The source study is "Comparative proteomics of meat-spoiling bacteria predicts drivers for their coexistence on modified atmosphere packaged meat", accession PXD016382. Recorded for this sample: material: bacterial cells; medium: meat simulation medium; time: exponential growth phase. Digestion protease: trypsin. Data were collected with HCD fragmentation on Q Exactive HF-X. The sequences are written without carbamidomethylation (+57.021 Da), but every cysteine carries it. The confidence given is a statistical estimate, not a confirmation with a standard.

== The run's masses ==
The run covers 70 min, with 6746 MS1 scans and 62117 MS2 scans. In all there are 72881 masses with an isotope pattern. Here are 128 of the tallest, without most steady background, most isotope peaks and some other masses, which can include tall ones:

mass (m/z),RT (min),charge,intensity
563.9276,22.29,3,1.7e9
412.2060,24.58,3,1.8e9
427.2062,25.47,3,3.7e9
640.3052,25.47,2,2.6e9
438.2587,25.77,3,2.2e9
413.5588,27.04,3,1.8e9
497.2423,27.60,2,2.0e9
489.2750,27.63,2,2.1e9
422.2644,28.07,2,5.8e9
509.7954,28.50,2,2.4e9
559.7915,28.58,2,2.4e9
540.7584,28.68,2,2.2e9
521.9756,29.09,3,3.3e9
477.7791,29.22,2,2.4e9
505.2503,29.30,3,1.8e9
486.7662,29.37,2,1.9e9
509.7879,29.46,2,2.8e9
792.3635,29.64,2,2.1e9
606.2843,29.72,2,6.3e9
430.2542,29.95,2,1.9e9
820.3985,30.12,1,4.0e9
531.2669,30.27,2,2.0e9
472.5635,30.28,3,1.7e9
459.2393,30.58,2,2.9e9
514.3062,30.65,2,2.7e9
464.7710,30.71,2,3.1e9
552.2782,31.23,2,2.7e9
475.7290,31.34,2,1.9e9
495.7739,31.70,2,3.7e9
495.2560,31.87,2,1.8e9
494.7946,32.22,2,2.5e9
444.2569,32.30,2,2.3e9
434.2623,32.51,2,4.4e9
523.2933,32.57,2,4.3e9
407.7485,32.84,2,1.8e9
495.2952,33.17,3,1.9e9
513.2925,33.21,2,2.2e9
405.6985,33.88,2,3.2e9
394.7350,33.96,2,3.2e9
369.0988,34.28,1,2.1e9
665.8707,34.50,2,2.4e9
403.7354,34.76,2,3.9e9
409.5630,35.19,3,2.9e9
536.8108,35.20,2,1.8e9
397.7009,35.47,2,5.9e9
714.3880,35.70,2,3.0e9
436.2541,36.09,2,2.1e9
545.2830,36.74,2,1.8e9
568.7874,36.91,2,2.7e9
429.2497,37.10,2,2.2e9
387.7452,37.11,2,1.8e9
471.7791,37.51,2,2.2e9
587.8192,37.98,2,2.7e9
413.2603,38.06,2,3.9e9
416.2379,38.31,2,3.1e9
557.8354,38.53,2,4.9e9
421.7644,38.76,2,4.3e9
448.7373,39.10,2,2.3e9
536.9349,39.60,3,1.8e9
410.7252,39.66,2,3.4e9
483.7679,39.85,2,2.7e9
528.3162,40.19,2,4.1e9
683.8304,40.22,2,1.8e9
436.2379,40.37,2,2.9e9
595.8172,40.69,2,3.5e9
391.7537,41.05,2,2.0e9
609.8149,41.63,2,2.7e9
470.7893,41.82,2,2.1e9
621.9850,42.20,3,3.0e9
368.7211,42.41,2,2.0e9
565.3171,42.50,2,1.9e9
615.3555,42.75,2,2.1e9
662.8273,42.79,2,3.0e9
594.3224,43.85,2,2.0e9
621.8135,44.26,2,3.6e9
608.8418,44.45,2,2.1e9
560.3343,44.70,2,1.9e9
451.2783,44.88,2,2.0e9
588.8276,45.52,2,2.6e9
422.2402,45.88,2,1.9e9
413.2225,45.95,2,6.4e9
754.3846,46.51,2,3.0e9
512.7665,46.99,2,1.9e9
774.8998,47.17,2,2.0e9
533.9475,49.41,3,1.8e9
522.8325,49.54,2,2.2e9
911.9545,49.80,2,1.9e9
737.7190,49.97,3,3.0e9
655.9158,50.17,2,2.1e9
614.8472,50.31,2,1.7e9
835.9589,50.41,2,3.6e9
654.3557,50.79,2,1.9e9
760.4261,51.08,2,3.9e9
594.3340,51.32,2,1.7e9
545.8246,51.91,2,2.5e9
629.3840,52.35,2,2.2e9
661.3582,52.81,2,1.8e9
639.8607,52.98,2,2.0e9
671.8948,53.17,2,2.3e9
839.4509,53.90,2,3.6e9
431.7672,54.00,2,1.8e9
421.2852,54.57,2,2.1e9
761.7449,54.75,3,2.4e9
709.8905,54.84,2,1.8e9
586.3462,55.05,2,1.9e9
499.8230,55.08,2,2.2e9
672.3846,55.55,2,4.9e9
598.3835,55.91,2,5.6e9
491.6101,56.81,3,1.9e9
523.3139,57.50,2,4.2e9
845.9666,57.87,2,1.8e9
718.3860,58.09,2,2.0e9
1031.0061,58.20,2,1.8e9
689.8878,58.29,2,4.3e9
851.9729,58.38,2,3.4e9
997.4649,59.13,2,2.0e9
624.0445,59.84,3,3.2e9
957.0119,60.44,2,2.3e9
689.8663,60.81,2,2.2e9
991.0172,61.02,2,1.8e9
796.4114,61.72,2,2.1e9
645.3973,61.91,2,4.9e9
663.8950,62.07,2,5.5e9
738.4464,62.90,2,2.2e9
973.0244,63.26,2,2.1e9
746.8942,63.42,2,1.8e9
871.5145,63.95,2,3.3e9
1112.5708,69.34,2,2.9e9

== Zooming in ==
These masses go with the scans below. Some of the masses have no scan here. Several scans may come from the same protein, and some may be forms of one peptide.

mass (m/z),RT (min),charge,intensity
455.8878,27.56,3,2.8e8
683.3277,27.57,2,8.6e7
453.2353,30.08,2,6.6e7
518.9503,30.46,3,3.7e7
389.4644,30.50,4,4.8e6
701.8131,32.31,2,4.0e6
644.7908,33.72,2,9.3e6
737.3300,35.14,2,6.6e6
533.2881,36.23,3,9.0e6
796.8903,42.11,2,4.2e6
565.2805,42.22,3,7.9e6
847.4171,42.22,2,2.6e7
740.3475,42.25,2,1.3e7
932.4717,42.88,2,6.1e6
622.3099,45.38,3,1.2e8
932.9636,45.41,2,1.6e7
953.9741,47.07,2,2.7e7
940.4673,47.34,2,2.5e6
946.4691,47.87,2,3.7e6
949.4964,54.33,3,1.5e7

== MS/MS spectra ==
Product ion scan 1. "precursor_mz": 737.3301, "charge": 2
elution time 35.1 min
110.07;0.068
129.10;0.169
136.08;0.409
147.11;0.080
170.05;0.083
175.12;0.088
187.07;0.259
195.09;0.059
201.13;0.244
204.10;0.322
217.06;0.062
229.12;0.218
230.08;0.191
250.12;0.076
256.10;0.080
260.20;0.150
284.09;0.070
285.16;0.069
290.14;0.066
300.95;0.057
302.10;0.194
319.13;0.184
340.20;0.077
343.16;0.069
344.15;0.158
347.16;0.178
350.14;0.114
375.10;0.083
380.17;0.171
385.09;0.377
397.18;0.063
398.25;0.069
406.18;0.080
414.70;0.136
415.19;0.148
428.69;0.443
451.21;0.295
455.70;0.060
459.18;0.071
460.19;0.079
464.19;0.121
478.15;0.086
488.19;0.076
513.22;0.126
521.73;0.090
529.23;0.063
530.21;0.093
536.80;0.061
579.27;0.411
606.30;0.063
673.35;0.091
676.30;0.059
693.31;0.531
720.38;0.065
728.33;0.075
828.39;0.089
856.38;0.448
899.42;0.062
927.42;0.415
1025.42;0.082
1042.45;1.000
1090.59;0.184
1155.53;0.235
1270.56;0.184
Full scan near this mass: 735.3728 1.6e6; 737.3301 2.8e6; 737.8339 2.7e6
Top hit: HGGGAAQNYADIDNA
Match confidence: 99%
From: Elongation factor Tu (tuf, A0A2R7ZTT3)
Interpreted peaks: 110.07 H immonium, 136.08 Y immonium, 187.07 y2-NH3, 195.09 b2, 201.13 internal-DI-CO, 204.10 y2, 229.12 internal-DI, 230.08 internal-DN, 290.14 b7++, 302.10 y3-NH3, 319.13 y3, 343.16 internal-IDN, 344.15 internal-DID, 347.16 b8++, 350.14 internal-YAD, 380.17 b5, 415.19 y4-NH3, 428.69 b9++, 451.21 b6, 455.70 b10-NH3++, 513.22 b11-NH3++, 521.73 b11++, 529.23 y5-H2O, 530.21 y5-NH3, 579.27 b7, 693.31 b8, 728.33 prec-H2O++, 828.39 a9, 856.38 b9, 899.42 a10, 927.42 b10, 1025.42 b11-NH3, 1042.45 b11, 1155.53 b12, 1270.56 b13

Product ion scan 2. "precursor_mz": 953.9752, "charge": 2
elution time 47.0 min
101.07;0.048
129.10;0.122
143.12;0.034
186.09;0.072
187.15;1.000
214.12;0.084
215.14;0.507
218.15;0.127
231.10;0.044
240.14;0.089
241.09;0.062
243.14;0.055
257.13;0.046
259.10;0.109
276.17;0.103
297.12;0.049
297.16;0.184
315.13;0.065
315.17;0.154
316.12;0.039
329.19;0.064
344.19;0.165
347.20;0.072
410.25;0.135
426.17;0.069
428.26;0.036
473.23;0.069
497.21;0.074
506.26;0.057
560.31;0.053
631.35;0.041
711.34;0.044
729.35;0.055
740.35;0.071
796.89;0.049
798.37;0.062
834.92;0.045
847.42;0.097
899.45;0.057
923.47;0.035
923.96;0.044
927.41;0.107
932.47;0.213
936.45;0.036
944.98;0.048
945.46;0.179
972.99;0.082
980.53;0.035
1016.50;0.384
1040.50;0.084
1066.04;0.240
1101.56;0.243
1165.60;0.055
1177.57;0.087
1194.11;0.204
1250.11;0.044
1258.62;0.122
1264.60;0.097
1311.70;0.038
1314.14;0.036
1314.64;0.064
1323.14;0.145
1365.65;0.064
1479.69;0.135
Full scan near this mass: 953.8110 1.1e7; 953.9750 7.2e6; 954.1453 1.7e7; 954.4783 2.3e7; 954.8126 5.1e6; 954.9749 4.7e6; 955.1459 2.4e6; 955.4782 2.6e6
Top hit: (+43.01)-GITINTSHIEYETETR
Match confidence: 75%
From: Elongation factor Tu (tuf, A0A2R7ZTT3), if the peptide is right
Interpreted peaks: 214.12 b2, 276.17 y2, 297.16 b3-H2O, 315.17 b3, 329.19 internal-TIN, 410.25 b4-H2O, 428.26 b4, 506.26 y4, 740.35 y12++, 796.89 y13++, 798.37 y6, 847.42 y14++, 927.41 y7, 944.98 prec-H2O++, 945.46 prec-NH3++, 980.53 b9, 1040.50 y8, 1177.57 y9, 1264.60 y10, 1365.65 y11, 1479.69 y12

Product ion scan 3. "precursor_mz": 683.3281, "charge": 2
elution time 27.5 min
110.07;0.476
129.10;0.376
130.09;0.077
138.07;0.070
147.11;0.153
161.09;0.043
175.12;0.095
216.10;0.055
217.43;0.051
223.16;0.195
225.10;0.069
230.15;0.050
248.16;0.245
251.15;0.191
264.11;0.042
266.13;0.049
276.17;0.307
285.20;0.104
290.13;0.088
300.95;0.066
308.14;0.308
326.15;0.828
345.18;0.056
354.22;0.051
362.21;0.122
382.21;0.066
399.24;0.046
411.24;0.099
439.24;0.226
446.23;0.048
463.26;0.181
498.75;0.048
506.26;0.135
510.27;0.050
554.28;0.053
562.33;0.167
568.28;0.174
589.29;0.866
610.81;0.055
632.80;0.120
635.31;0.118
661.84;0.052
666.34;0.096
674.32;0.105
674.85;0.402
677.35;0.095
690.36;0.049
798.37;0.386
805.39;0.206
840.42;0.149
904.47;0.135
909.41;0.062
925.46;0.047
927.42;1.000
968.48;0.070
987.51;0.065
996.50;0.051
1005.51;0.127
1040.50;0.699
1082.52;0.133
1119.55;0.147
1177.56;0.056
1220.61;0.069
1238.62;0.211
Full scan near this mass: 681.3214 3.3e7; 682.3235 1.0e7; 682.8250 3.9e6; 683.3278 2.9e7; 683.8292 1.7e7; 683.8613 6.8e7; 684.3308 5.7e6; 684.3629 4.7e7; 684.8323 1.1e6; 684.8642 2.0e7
Top hit: TSHIEYETETR
Match confidence: 99%
From: Elongation factor Tu (tuf, A0A2R7ZTT3)
Interpreted peaks: 110.07 H immonium, 161.09 a2, 175.12 y1, 223.16 internal-HI-CO, 225.10 internal-SH, 251.15 internal-HI, 276.17 y2, 308.14 b3-H2O, 326.15 b3, 411.24 a4, 439.24 b4, 506.26 y4, 568.28 b5, 589.29 y9++, 632.80 y10++, 635.31 y5, 674.32 prec-H2O++, 798.37 y6, 909.41 y7-H2O, 927.42 y7, 1040.50 y8, 1177.56 y9

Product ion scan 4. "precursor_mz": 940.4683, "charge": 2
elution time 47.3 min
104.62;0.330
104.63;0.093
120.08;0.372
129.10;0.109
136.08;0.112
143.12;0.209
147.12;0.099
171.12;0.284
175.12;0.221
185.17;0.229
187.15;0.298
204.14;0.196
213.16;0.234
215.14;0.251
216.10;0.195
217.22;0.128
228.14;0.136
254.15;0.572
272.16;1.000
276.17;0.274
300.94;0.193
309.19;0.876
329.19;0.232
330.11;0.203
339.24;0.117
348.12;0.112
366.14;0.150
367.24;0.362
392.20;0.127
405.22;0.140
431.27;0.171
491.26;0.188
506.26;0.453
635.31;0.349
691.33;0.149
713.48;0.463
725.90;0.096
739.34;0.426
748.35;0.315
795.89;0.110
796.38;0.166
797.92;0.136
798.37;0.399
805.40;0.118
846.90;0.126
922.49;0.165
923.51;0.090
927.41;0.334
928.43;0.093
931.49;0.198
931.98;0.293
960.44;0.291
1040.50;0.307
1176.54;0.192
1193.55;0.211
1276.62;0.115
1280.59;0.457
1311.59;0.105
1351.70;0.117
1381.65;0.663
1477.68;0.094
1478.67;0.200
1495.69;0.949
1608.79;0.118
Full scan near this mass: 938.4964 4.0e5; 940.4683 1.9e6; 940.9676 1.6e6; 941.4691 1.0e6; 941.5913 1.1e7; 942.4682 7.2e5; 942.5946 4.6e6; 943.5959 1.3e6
Relative to scan 3, the neutral mass is about 514.28 Da heavier. The peaks in common include that scan's y1, y2, y4, y5, y6, y7 and y8.
Top hit: GITINTSH(+15.99)IEYETETR
Match confidence: 90%
From: Elongation factor Tu (tuf, A0A2R7ZTT3)
Interpreted peaks: 136.08 Y immonium, 143.12 a2, 171.12 b2, 175.12 y1, 187.15 internal-IT-CO, 215.14 internal-IT, 216.10 internal-NT, 228.14 internal-IN, 254.15 b3-H2O, 272.16 b3, 276.17 y2, 329.19 internal-TIN, 367.24 b4-H2O, 405.22 y3, 506.26 y4, 635.31 y5, 691.33 y11++, 739.34 y12-H2O++, 748.35 y12++, 795.89 y13-H2O++, 796.38 y13-NH3++, 798.37 y6, 846.90 y14-NH3++, 927.41 y7, 1040.50 y8, 1176.54 y9-NH3, 1193.55 y9, 1280.59 y10, 1381.65 y11, 1477.68 y12-H2O, 1478.67 y12-NH3, 1495.69 y12, 1608.79 y13

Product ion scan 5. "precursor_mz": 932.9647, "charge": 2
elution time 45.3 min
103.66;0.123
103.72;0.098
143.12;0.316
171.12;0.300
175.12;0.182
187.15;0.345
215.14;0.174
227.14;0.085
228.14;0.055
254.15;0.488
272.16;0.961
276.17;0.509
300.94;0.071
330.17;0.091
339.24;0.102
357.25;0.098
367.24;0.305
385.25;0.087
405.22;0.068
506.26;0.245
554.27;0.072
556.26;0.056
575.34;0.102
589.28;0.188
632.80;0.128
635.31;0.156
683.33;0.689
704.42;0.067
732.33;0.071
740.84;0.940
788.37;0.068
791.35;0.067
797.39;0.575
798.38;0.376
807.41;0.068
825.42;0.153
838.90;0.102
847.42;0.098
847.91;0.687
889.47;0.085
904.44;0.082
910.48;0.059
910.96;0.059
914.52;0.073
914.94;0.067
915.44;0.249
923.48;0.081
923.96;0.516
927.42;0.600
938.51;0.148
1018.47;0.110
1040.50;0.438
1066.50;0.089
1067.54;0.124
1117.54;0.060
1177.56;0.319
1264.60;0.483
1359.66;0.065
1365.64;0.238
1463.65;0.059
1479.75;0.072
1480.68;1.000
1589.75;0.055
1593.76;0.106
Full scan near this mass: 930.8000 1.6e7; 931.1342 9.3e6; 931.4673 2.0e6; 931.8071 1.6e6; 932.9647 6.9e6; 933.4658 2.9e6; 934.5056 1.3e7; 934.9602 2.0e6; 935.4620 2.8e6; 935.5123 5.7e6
Relative to scan 4, the neutral mass is about 15.01 Da lighter. Recurring here: scan 4's y1, y2, y3, y4, y5, y6, y7 and y8. Shifted by that mass, divided by the ion's charge: that scan's y12 to 1480.68, y12++ to 740.84, y13 to 1593.76.
Top hit: GITIN(+0.98)TSHIEYETETR
Match confidence: 99%
From: Elongation factor Tu (tuf, A0A2R7ZTT3)
Interpreted peaks: 143.12 a2, 171.12 b2, 175.12 y1, 187.15 internal-IT-CO, 215.14 internal-IT, 254.15 b3-H2O, 272.16 b3, 276.17 y2, 330.17 internal-TIN(+0.98), 357.25 a4, 367.24 b4-H2O, 385.25 b4, 405.22 y3, 506.26 y4, 589.28 y9++, 632.80 y10++, 635.31 y5, 683.33 y11++, 732.33 y12-NH3++, 740.84 y12++, 788.37 y13-H2O++, 797.39 y13++, 798.38 y6, 807.41 b8-H2O, 825.42 b8, 838.90 y14-H2O++, 847.91 y14++, 923.96 prec-H2O++, 927.42 y7, 938.51 b9, 1040.50 y8, 1067.54 b10, 1177.56 y9, 1264.60 y10, 1359.66 b12, 1365.64 y11, 1463.65 y12-NH3, 1480.68 y12, 1589.75 b14, 1593.76 y13

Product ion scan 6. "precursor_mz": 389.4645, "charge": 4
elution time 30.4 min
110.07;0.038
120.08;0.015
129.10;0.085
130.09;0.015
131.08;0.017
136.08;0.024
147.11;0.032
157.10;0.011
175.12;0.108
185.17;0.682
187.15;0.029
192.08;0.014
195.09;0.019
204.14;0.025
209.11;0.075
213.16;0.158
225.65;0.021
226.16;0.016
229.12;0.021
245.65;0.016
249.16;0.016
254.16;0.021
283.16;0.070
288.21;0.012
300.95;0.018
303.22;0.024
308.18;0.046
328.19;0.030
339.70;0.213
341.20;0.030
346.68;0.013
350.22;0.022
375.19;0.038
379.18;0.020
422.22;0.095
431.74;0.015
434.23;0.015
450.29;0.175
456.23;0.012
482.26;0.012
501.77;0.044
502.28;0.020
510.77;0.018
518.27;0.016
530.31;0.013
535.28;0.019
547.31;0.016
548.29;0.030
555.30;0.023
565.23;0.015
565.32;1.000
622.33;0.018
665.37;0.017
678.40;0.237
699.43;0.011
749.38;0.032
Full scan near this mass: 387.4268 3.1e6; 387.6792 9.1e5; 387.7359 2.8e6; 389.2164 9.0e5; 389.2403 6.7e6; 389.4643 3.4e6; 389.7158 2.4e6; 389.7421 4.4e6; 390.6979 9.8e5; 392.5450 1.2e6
Top hit: AHVNIGTIGHVDHGK
Match confidence: 90%
From: Elongation factor Tu (tuf, A0A2R7ZTT3)
Interpreted peaks: 110.07 H immonium, 129.10 y1-H2O, 130.09 y1-NH3, 147.11 y1, 204.14 y2, 209.11 b2, 308.18 b3, 341.20 y3, 346.68 y6++, 375.19 y7++, 422.22 b4, 431.74 y8++, 456.23 y4, 482.26 y9++, 501.77 y10-H2O++, 510.77 y10++, 555.30 y5, 749.38 y7

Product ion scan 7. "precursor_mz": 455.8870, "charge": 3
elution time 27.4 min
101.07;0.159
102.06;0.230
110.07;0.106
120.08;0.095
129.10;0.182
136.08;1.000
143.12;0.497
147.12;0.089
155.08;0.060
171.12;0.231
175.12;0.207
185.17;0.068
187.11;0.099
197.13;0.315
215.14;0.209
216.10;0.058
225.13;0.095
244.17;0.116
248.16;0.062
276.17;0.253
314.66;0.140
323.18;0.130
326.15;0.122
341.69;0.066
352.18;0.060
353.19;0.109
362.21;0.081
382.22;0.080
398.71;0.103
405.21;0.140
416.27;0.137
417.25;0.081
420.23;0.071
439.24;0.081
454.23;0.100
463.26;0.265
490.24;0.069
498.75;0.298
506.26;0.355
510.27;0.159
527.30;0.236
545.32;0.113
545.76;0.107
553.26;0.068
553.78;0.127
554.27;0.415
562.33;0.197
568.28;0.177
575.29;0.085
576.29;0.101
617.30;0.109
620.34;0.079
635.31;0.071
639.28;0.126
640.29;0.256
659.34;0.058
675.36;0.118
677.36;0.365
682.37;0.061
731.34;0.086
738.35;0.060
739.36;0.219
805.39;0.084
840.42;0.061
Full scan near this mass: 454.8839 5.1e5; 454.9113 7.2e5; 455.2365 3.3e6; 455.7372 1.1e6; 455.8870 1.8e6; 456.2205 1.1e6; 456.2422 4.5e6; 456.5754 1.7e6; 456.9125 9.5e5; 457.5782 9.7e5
The same neutral mass as scan 3, in a different charge state and at about the same time. The peaks in common include that scan's b3, b4, b5, y1, y2, y4 and y5.
Top hit: TSHIEYETETR
Match confidence: 99%
From: Elongation factor Tu (tuf, A0A2R7ZTT3)
Interpreted peaks: 102.06 E immonium, 110.07 H immonium, 136.08 Y immonium, 175.12 y1, 276.17 y2, 326.15 b3, 405.21 y3, 439.24 b4, 506.26 y4, 568.28 b5, 617.30 y5-H2O, 635.31 y5, 731.34 b6

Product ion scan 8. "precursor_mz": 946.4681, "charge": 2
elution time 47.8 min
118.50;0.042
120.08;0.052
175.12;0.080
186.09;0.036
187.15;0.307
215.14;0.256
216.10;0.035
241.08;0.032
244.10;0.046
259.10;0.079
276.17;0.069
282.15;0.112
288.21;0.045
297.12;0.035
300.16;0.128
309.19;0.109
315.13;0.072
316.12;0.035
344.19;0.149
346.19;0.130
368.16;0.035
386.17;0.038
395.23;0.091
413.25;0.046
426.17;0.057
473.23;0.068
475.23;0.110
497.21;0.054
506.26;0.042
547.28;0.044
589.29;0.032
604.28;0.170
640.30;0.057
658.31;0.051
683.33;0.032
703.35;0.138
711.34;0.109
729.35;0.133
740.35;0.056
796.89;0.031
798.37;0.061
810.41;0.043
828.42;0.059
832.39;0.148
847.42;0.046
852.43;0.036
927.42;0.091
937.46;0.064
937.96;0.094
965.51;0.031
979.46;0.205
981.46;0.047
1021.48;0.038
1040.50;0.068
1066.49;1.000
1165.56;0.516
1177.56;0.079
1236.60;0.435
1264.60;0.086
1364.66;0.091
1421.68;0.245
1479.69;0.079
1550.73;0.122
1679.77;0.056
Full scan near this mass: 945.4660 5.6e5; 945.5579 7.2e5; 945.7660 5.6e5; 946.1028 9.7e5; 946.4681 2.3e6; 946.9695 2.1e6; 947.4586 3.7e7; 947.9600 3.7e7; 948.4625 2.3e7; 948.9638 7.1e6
Compared with scan 4, this peptide measures about 12.00 Da heavier. Recurring here: scan 4's y1, y2, y4, y6, y7 and y8.
Top hit: (+27.99)-GITINTSHIEYETETR
Match confidence: 85%
From: Elongation factor Tu (tuf, A0A2R7ZTT3)
Interpreted peaks: 175.12 y1, 276.17 y2, 282.15 b3-H2O, 300.16 b3, 395.23 b4-H2O, 413.25 b4, 506.26 y4, 589.29 y9++, 683.33 y11++, 740.35 y12++, 796.89 y13++, 798.37 y6, 847.42 y14++, 852.43 b8, 927.42 y7, 937.46 prec-H2O++, 937.96 prec-NH3++, 965.51 b9, 1040.50 y8, 1177.56 y9, 1264.60 y10, 1479.69 y12

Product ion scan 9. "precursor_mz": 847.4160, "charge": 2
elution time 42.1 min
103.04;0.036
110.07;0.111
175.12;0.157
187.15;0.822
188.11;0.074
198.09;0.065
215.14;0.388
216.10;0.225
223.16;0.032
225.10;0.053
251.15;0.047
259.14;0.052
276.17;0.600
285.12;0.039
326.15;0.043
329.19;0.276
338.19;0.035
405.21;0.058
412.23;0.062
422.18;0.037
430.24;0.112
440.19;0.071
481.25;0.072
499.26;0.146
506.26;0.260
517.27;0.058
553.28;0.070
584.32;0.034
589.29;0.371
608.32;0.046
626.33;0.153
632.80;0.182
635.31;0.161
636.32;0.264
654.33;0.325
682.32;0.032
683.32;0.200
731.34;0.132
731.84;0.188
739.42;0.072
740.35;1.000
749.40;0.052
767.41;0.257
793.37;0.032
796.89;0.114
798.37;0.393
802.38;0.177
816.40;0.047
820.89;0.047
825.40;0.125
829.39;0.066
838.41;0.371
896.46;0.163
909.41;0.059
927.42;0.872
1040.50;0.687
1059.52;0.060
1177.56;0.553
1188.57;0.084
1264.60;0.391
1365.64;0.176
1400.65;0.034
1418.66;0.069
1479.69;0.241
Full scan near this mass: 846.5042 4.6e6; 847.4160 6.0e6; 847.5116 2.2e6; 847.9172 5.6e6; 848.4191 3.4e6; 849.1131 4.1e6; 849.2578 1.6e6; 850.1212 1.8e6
Relative to scan 3, this peptide measures about 328.18 Da heavier. The peaks in common include that scan's y4, y5, y6, y7, y8, y9, y9++ and y10++. Shifted by that mass: scan 3's b3 to 654.33 (b6 here), b4 to 767.41 (b7 here), b5 to 896.46 (b8 here).
Top hit: TINTSHIEYETETR
Match confidence: 99%
From: Elongation factor Tu (tuf, A0A2R7ZTT3)
Interpreted peaks: 110.07 H immonium, 175.12 y1, 187.15 a2, 188.11 internal-NT-CO, 198.09 internal-NT-H2O, 215.14 b2, 216.10 internal-NT, 223.16 internal-HI-CO, 225.10 internal-SH, 251.15 internal-HI, 259.14 y2-NH3, 276.17 y2, 326.15 internal-TSH, 329.19 b3, 338.19 internal-SHI, 405.21 y3, 412.23 b4-H2O, 430.24 b4, 440.19 internal-NTSH, 499.26 b5-H2O, 506.26 y4, 517.27 b5, 589.29 y9++, 626.33 a6, 632.80 y10++, 635.31 y5, 636.32 b6-H2O, 654.33 b6, 683.32 y11++, 731.34 y12-H2O++, 731.84 y12-NH3++, 739.42 a7, 740.35 y12++, 749.40 b7-H2O, 767.41 b7, 796.89 y13++, 798.37 y6, 838.41 prec-H2O++, 896.46 b8, 909.41 y7-H2O, 927.42 y7, 1040.50 y8, 1059.52 b9, 1177.56 y9, 1188.57 b10, 1264.60 y10, 1365.64 y11, 1400.65 b12-H2O, 1418.66 b12, 1479.69 y12

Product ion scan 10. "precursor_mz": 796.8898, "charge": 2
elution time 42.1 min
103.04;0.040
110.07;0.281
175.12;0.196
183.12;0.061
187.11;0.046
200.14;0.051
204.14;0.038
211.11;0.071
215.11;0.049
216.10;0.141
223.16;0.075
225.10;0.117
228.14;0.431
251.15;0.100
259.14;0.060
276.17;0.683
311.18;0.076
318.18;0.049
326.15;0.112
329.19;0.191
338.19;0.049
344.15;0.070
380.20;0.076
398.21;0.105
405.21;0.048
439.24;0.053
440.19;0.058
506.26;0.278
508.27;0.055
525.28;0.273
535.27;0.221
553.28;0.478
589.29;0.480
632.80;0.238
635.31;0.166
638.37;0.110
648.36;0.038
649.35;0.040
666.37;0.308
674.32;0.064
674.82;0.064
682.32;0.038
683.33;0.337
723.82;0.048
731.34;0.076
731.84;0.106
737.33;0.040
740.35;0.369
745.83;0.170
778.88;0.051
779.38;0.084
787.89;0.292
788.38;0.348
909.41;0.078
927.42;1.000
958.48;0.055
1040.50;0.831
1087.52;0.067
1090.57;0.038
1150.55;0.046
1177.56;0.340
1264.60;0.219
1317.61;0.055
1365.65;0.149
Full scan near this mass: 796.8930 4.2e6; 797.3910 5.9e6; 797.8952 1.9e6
Compared with scan 9, this peptide measures about 101.05 Da lighter. Shared peaks include that scan's y8, y9, y9++, y10, y10++, y11, y11++ and y12++. Shifted by that mass: that scan's b3 to 228.14 (b2 here), b4 to 329.19 (b3 here), b6 to 553.28 (b5 here), b7 to 666.37 (b6 here), b9 to 958.48 (b8 here).
Top hit: INTSHIEYETETR
Match confidence: 99%
From: Elongation factor Tu (tuf, A0A2R7ZTT3)
Interpreted peaks: 110.07 H immonium, 175.12 y1, 200.14 a2, 211.11 b2-NH3, 216.10 internal-NT, 223.16 internal-HI-CO, 225.10 internal-SH, 228.14 b2, 251.15 internal-HI, 259.14 y2-NH3, 276.17 y2, 311.18 b3-H2O, 326.15 internal-TSH, 329.19 b3, 338.19 internal-SHI, 380.20 internal-HIE, 398.21 b7++, 405.21 y3, 439.24 internal-TSHI, 506.26 y4, 525.28 a5, 535.27 b5-H2O, 553.28 b5, 589.29 y9++, 632.80 y10++, 635.31 y5, 638.37 a6, 648.36 b6-H2O, 666.37 b6, 674.32 y11-H2O++, 674.82 y11-H2O++ isotope, 683.33 y11++, 731.34 y12-H2O++, 731.84 y12-NH3++, 740.35 y12++, 787.89 prec-H2O++, 788.38 prec-NH3++, 909.41 y7-H2O, 927.42 y7, 958.48 b8, 1040.50 y8, 1087.52 b9, 1177.56 y9, 1264.60 y10, 1317.61 b11, 1365.65 y11

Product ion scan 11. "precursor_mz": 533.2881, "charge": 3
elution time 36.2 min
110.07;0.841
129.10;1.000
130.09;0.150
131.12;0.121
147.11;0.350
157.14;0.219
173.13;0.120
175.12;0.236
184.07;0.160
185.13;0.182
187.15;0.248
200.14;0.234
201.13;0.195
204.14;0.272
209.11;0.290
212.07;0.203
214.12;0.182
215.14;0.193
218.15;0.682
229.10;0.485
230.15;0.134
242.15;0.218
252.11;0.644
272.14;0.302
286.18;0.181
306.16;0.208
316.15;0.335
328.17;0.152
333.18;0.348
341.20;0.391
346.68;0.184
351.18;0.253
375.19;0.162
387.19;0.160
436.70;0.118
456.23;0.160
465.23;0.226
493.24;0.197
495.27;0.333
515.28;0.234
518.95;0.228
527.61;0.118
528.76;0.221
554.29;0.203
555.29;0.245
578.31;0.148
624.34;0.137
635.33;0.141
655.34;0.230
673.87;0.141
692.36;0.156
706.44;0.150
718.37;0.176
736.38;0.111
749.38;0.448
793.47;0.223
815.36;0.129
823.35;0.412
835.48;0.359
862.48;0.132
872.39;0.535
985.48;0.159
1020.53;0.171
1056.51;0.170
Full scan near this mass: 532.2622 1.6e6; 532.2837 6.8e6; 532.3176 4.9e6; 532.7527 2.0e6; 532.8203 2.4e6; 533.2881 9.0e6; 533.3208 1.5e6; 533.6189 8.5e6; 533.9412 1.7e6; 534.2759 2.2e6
Against scan 6, the neutral mass is about 43.01 Da heavier. Recurring here: scan 6's y1, y2, y3, y4, y5, y6++, y7 and y7++. Moved by the same mass: scan 6's b2 to 252.11, b3 to 351.18, b4 to 465.23.
Top hit: (+43.01)-AHVNIGTIGHVDHGK
Match confidence: 85%
From: Elongation factor Tu (tuf, A0A2R7ZTT3)
Interpreted peaks: 110.07 H immonium, 129.10 y1-H2O, 130.09 y1-NH3, 147.11 y1, 204.14 y2, 252.11 b2, 341.20 y3, 346.68 y6++, 351.18 b3, 375.19 y7++, 456.23 y4, 465.23 b4, 495.27 y14+++, 527.61 prec-NH3+++, 555.29 y5, 578.31 b5, 624.34 y12++, 635.33 b6, 673.87 y13++, 692.36 y6, 718.37 b7-H2O, 736.38 b7, 749.38 y7, 1020.53 y10

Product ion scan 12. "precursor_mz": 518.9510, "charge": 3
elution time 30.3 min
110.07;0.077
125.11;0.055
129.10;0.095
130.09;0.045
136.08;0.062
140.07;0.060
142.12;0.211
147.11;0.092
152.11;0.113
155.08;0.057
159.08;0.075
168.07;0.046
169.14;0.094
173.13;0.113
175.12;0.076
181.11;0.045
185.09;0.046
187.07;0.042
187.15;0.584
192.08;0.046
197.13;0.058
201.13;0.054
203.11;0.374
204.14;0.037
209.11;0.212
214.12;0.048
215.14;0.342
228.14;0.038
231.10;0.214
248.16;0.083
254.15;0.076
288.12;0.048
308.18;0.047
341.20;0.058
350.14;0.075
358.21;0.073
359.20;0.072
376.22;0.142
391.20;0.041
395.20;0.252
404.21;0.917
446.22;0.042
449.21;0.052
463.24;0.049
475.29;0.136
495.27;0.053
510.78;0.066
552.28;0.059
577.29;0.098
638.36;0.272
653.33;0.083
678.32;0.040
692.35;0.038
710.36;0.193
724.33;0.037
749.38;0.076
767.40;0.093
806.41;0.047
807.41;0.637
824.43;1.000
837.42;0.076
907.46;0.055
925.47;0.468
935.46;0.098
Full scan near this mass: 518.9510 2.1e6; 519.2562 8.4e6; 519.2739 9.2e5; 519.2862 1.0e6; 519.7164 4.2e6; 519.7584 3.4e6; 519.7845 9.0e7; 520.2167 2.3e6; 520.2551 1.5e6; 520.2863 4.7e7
Same neutral mass as scan 6, at another charge and at about the same time. The peaks in common include that scan's b2, b3, y1, y2, y3 and y7.
Top hit: AHVNIGTIGHVDHGK
Match confidence: 99%
From: Elongation factor Tu (tuf, A0A2R7ZTT3)
Interpreted peaks: 110.07 H immonium, 129.10 y1-H2O, 130.09 y1-NH3, 147.11 y1, 181.11 a2, 204.14 y2, 209.11 b2, 308.18 b3, 341.20 y3, 404.21 b4-H2O, 495.27 y14+++, 692.35 y6, 749.38 y7
Probable second peptide in the scan: LTGEYVQTK [z=2] - 215.14 b2, 248.16 y2, 376.22 y3, 475.29 y4, 638.36 y5, 767.40 y6, 824.43 y7, 925.47 y8

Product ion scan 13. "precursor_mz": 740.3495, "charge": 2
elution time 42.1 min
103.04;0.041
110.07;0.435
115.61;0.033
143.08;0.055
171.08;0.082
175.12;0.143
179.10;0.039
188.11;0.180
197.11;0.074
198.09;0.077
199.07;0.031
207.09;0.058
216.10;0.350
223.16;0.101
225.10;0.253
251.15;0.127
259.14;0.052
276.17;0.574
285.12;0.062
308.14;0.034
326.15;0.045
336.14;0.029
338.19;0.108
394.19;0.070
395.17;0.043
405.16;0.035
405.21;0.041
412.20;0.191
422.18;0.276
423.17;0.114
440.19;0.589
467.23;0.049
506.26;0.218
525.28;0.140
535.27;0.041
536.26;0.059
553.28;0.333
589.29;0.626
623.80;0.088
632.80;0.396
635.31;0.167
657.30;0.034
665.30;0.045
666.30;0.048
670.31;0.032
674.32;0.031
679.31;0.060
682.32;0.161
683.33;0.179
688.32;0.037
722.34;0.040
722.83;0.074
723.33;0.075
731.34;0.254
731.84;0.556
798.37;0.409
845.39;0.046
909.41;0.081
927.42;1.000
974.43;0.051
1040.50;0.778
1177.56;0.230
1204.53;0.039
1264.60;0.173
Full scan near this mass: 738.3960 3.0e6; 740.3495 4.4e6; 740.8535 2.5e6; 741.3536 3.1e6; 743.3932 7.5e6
Relative to scan 10, this peptide measures about 113.08 Da lighter. Recurring here: scan 10's y5, y7, y8, y9, y9++, y10, y10++ and y11++. Shifted by that mass: that scan's b3 to 216.10 (b2 here), b5 to 440.19 (b4 here), b6 to 553.28 (b5 here), b8 to 845.39 (b7 here), b9 to 974.43 (b8 here).
Top hit: NTSHIEYETETR
Match confidence: 99%
From: Elongation factor Tu (tuf, A0A2R7ZTT3)
Interpreted peaks: 110.07 H immonium, 175.12 y1, 188.11 a2, 197.11 internal-SH-CO, 198.09 b2-H2O, 199.07 b2-NH3, 207.09 internal-SH-H2O, 216.10 b2, 223.16 internal-HI-CO, 225.10 internal-SH, 251.15 internal-HI, 259.14 y2-NH3, 276.17 y2, 285.12 b3-H2O, 308.14 internal-TSH-H2O, 326.15 internal-TSH, 338.19 internal-SHI, 405.21 y3, 412.20 a4, 422.18 b4-H2O, 423.17 b4-NH3, 440.19 b4, 467.23 internal-SHIE, 506.26 y4, 525.28 a5, 535.27 b5-H2O, 536.26 b5-NH3, 553.28 b5, 589.29 y9++, 623.80 y10-H2O++, 632.80 y10++, 635.31 y5, 665.30 b6-NH3, 674.32 y11-H2O++, 682.32 b6, 683.33 y11++, 731.34 prec-H2O++, 731.84 prec-NH3++, 798.37 y6, 845.39 b7, 909.41 y7-H2O, 927.42 y7, 974.43 b8, 1040.50 y8, 1177.56 y9, 1204.53 b10, 1264.60 y10

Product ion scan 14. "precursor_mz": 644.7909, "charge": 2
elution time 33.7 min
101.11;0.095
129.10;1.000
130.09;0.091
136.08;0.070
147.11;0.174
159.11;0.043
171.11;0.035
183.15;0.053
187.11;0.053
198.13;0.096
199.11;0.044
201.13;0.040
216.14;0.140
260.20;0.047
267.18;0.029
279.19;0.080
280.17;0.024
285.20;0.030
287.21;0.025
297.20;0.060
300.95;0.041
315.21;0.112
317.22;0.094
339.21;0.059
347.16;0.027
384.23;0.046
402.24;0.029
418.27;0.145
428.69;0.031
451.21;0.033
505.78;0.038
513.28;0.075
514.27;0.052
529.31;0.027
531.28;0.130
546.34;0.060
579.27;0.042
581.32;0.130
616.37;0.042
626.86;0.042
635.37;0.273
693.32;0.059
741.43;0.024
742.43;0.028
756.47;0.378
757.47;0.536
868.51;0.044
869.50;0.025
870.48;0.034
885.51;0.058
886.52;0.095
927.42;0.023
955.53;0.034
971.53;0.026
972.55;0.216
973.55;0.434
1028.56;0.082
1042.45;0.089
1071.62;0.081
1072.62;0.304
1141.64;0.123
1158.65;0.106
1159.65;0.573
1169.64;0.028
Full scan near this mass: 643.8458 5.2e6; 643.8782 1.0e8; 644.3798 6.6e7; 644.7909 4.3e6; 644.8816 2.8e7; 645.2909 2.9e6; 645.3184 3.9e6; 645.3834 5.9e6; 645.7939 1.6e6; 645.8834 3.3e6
Relative to scan 1, this peptide measures about 185.08 Da lighter. Shared peaks include that scan's b6, b7, b8, b8++, b9++, b10 and b11.
Top hit: HGGGAAQNYADID
Match confidence: 60%
From: Elongation factor Tu (tuf, A0A2R7ZTT3), if the peptide is right
Interpreted peaks: 136.08 Y immonium, 347.16 b8++, 428.69 b9++, 451.21 b6, 579.27 b7, 693.32 b8, 927.42 b10, 1042.45 b11

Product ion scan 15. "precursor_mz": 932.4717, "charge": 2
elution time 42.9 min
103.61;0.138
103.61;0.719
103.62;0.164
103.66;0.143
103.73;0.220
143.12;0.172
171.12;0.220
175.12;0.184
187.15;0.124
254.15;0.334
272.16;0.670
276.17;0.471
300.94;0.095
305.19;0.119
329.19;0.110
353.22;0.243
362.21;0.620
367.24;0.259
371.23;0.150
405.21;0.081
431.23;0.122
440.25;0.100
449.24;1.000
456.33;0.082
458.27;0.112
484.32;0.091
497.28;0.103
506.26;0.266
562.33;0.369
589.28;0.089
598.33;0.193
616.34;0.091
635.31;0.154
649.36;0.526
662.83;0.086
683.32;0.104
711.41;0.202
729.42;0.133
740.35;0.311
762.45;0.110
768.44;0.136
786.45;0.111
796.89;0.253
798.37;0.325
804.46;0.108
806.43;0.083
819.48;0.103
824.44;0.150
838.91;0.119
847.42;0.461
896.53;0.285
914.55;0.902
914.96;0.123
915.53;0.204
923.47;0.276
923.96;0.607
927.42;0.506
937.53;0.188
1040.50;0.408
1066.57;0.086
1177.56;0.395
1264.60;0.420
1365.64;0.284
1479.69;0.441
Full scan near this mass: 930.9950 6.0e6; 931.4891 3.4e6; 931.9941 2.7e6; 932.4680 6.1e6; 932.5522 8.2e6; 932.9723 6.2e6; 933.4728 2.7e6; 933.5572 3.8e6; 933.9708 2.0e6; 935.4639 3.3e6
Compared with scan 5, this peptide measures about 0.99 Da lighter. The peaks in common include that scan's y5, y6, y7, y8, y9, y9++, y10 and y11. Moved by the same mass, divided by the ion's charge: scan 5's b8 to 824.44, b9 to 937.53, b10 to 1066.57, y12 to 1479.69, y12++ to 740.35.
Top hit: GITINTSHIEYETETR
Match confidence: 99%
From: Elongation factor Tu (tuf, A0A2R7ZTT3)
Interpreted peaks: 143.12 a2, 171.12 b2, 175.12 y1, 254.15 b3-H2O, 272.16 b3, 276.17 y2, 329.19 internal-TIN, 367.24 b4-H2O, 405.21 y3, 506.26 y4, 589.28 y9++, 635.31 y5, 740.35 y12++, 796.89 y13++, 798.37 y6, 806.43 b8-H2O, 824.44 b8, 838.91 y14-NH3++, 847.42 y14++, 923.47 prec-H2O++, 923.96 prec-NH3++, 927.42 y7, 937.53 b9, 1040.50 y8, 1066.57 b10, 1177.56 y9, 1264.60 y10, 1365.64 y11, 1479.69 y12

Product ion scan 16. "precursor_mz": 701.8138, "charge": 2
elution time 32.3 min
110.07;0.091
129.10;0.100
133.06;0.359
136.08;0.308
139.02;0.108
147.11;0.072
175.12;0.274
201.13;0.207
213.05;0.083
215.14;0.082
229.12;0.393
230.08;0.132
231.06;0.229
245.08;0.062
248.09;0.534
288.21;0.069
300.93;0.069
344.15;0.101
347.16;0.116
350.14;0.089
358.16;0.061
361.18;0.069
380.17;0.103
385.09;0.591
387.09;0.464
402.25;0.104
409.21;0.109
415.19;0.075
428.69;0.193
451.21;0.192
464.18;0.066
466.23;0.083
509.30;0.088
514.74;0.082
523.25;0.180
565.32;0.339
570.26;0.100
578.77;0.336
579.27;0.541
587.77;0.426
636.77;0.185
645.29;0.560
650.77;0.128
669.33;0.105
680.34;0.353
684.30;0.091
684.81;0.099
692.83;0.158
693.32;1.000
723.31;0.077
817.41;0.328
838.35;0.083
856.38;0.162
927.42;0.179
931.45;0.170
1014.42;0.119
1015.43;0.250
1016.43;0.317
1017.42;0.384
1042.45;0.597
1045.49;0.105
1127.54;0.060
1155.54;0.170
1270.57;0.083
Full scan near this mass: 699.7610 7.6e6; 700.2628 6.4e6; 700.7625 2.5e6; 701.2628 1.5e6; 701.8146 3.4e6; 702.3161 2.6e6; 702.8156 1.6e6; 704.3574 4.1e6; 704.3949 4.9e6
Against scan 1, the neutral mass is about 71.03 Da lighter. The peaks in common include that scan's b8, b8++, b9, b9++, b10, b11, b12 and b13. Shifted by that mass: that scan's y2 to 133.06 (y1 here), y3 to 248.09 (y2 here).
Top hit: HGGGAAQNYADIDN
Match confidence: 99%
From: Elongation factor Tu (tuf, A0A2R7ZTT3)
Interpreted peaks: 110.07 H immonium, 133.06 y1, 136.08 Y immonium, 230.08 y2-H2O, 231.06 y2-NH3, 248.09 y2, 344.15 y3-NH3, 347.16 b8++, 350.14 internal-YAD, 361.18 y3, 380.17 b5, 415.19 internal-ADID, 428.69 b9++, 451.21 b6, 464.18 internal-NYAD, 579.27 b7, 693.32 b8, 856.38 b9, 927.42 b10, 1042.45 b11, 1127.54 a12, 1155.54 b12, 1270.57 b13

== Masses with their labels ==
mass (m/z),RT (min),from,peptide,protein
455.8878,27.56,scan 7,TSHIEYETETR,tuf
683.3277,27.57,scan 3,TSHIEYETETR,tuf
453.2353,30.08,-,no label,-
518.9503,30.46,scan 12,AHVNIGTIGHVDHGK,tuf
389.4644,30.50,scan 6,AHVNIGTIGHVDHGK,tuf
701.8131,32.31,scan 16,HGGGAAQNYADIDN,tuf
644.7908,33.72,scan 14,HGGGAAQNYADID (uncertain),"tuf, if the peptide is right"
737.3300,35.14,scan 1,HGGGAAQNYADIDNA,tuf
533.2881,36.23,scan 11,(+43.01)-AHVNIGTIGHVDHGK,tuf
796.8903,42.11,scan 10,INTSHIEYETETR,tuf
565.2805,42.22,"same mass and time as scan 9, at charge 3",TINTSHIEYETETR,tuf
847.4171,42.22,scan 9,TINTSHIEYETETR,tuf
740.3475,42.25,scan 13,NTSHIEYETETR,tuf
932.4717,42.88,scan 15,GITINTSHIEYETETR,tuf
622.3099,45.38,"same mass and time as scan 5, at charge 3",GITIN(+0.98)TSHIEYETETR,tuf
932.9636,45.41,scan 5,GITIN(+0.98)TSHIEYETETR,tuf
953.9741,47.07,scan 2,(+43.01)-GITINTSHIEYETETR (uncertain),"tuf, if the peptide is right"
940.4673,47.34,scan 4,GITINTSH(+15.99)IEYETETR,tuf
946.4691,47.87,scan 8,(+27.99)-GITINTSHIEYETETR,tuf
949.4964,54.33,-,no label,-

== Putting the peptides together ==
- Scans 1, 3, 4, 5, 6, 7, 8, 9, 10, 11, 12, 13, 15 and 16: 8 peptides of Elongation factor Tu (tuf, A0A2R7ZTT3). These scans cover residues 11-25, 39-53 and 60-75 of its 395 residues. Scans 2 and 14 may belong here too.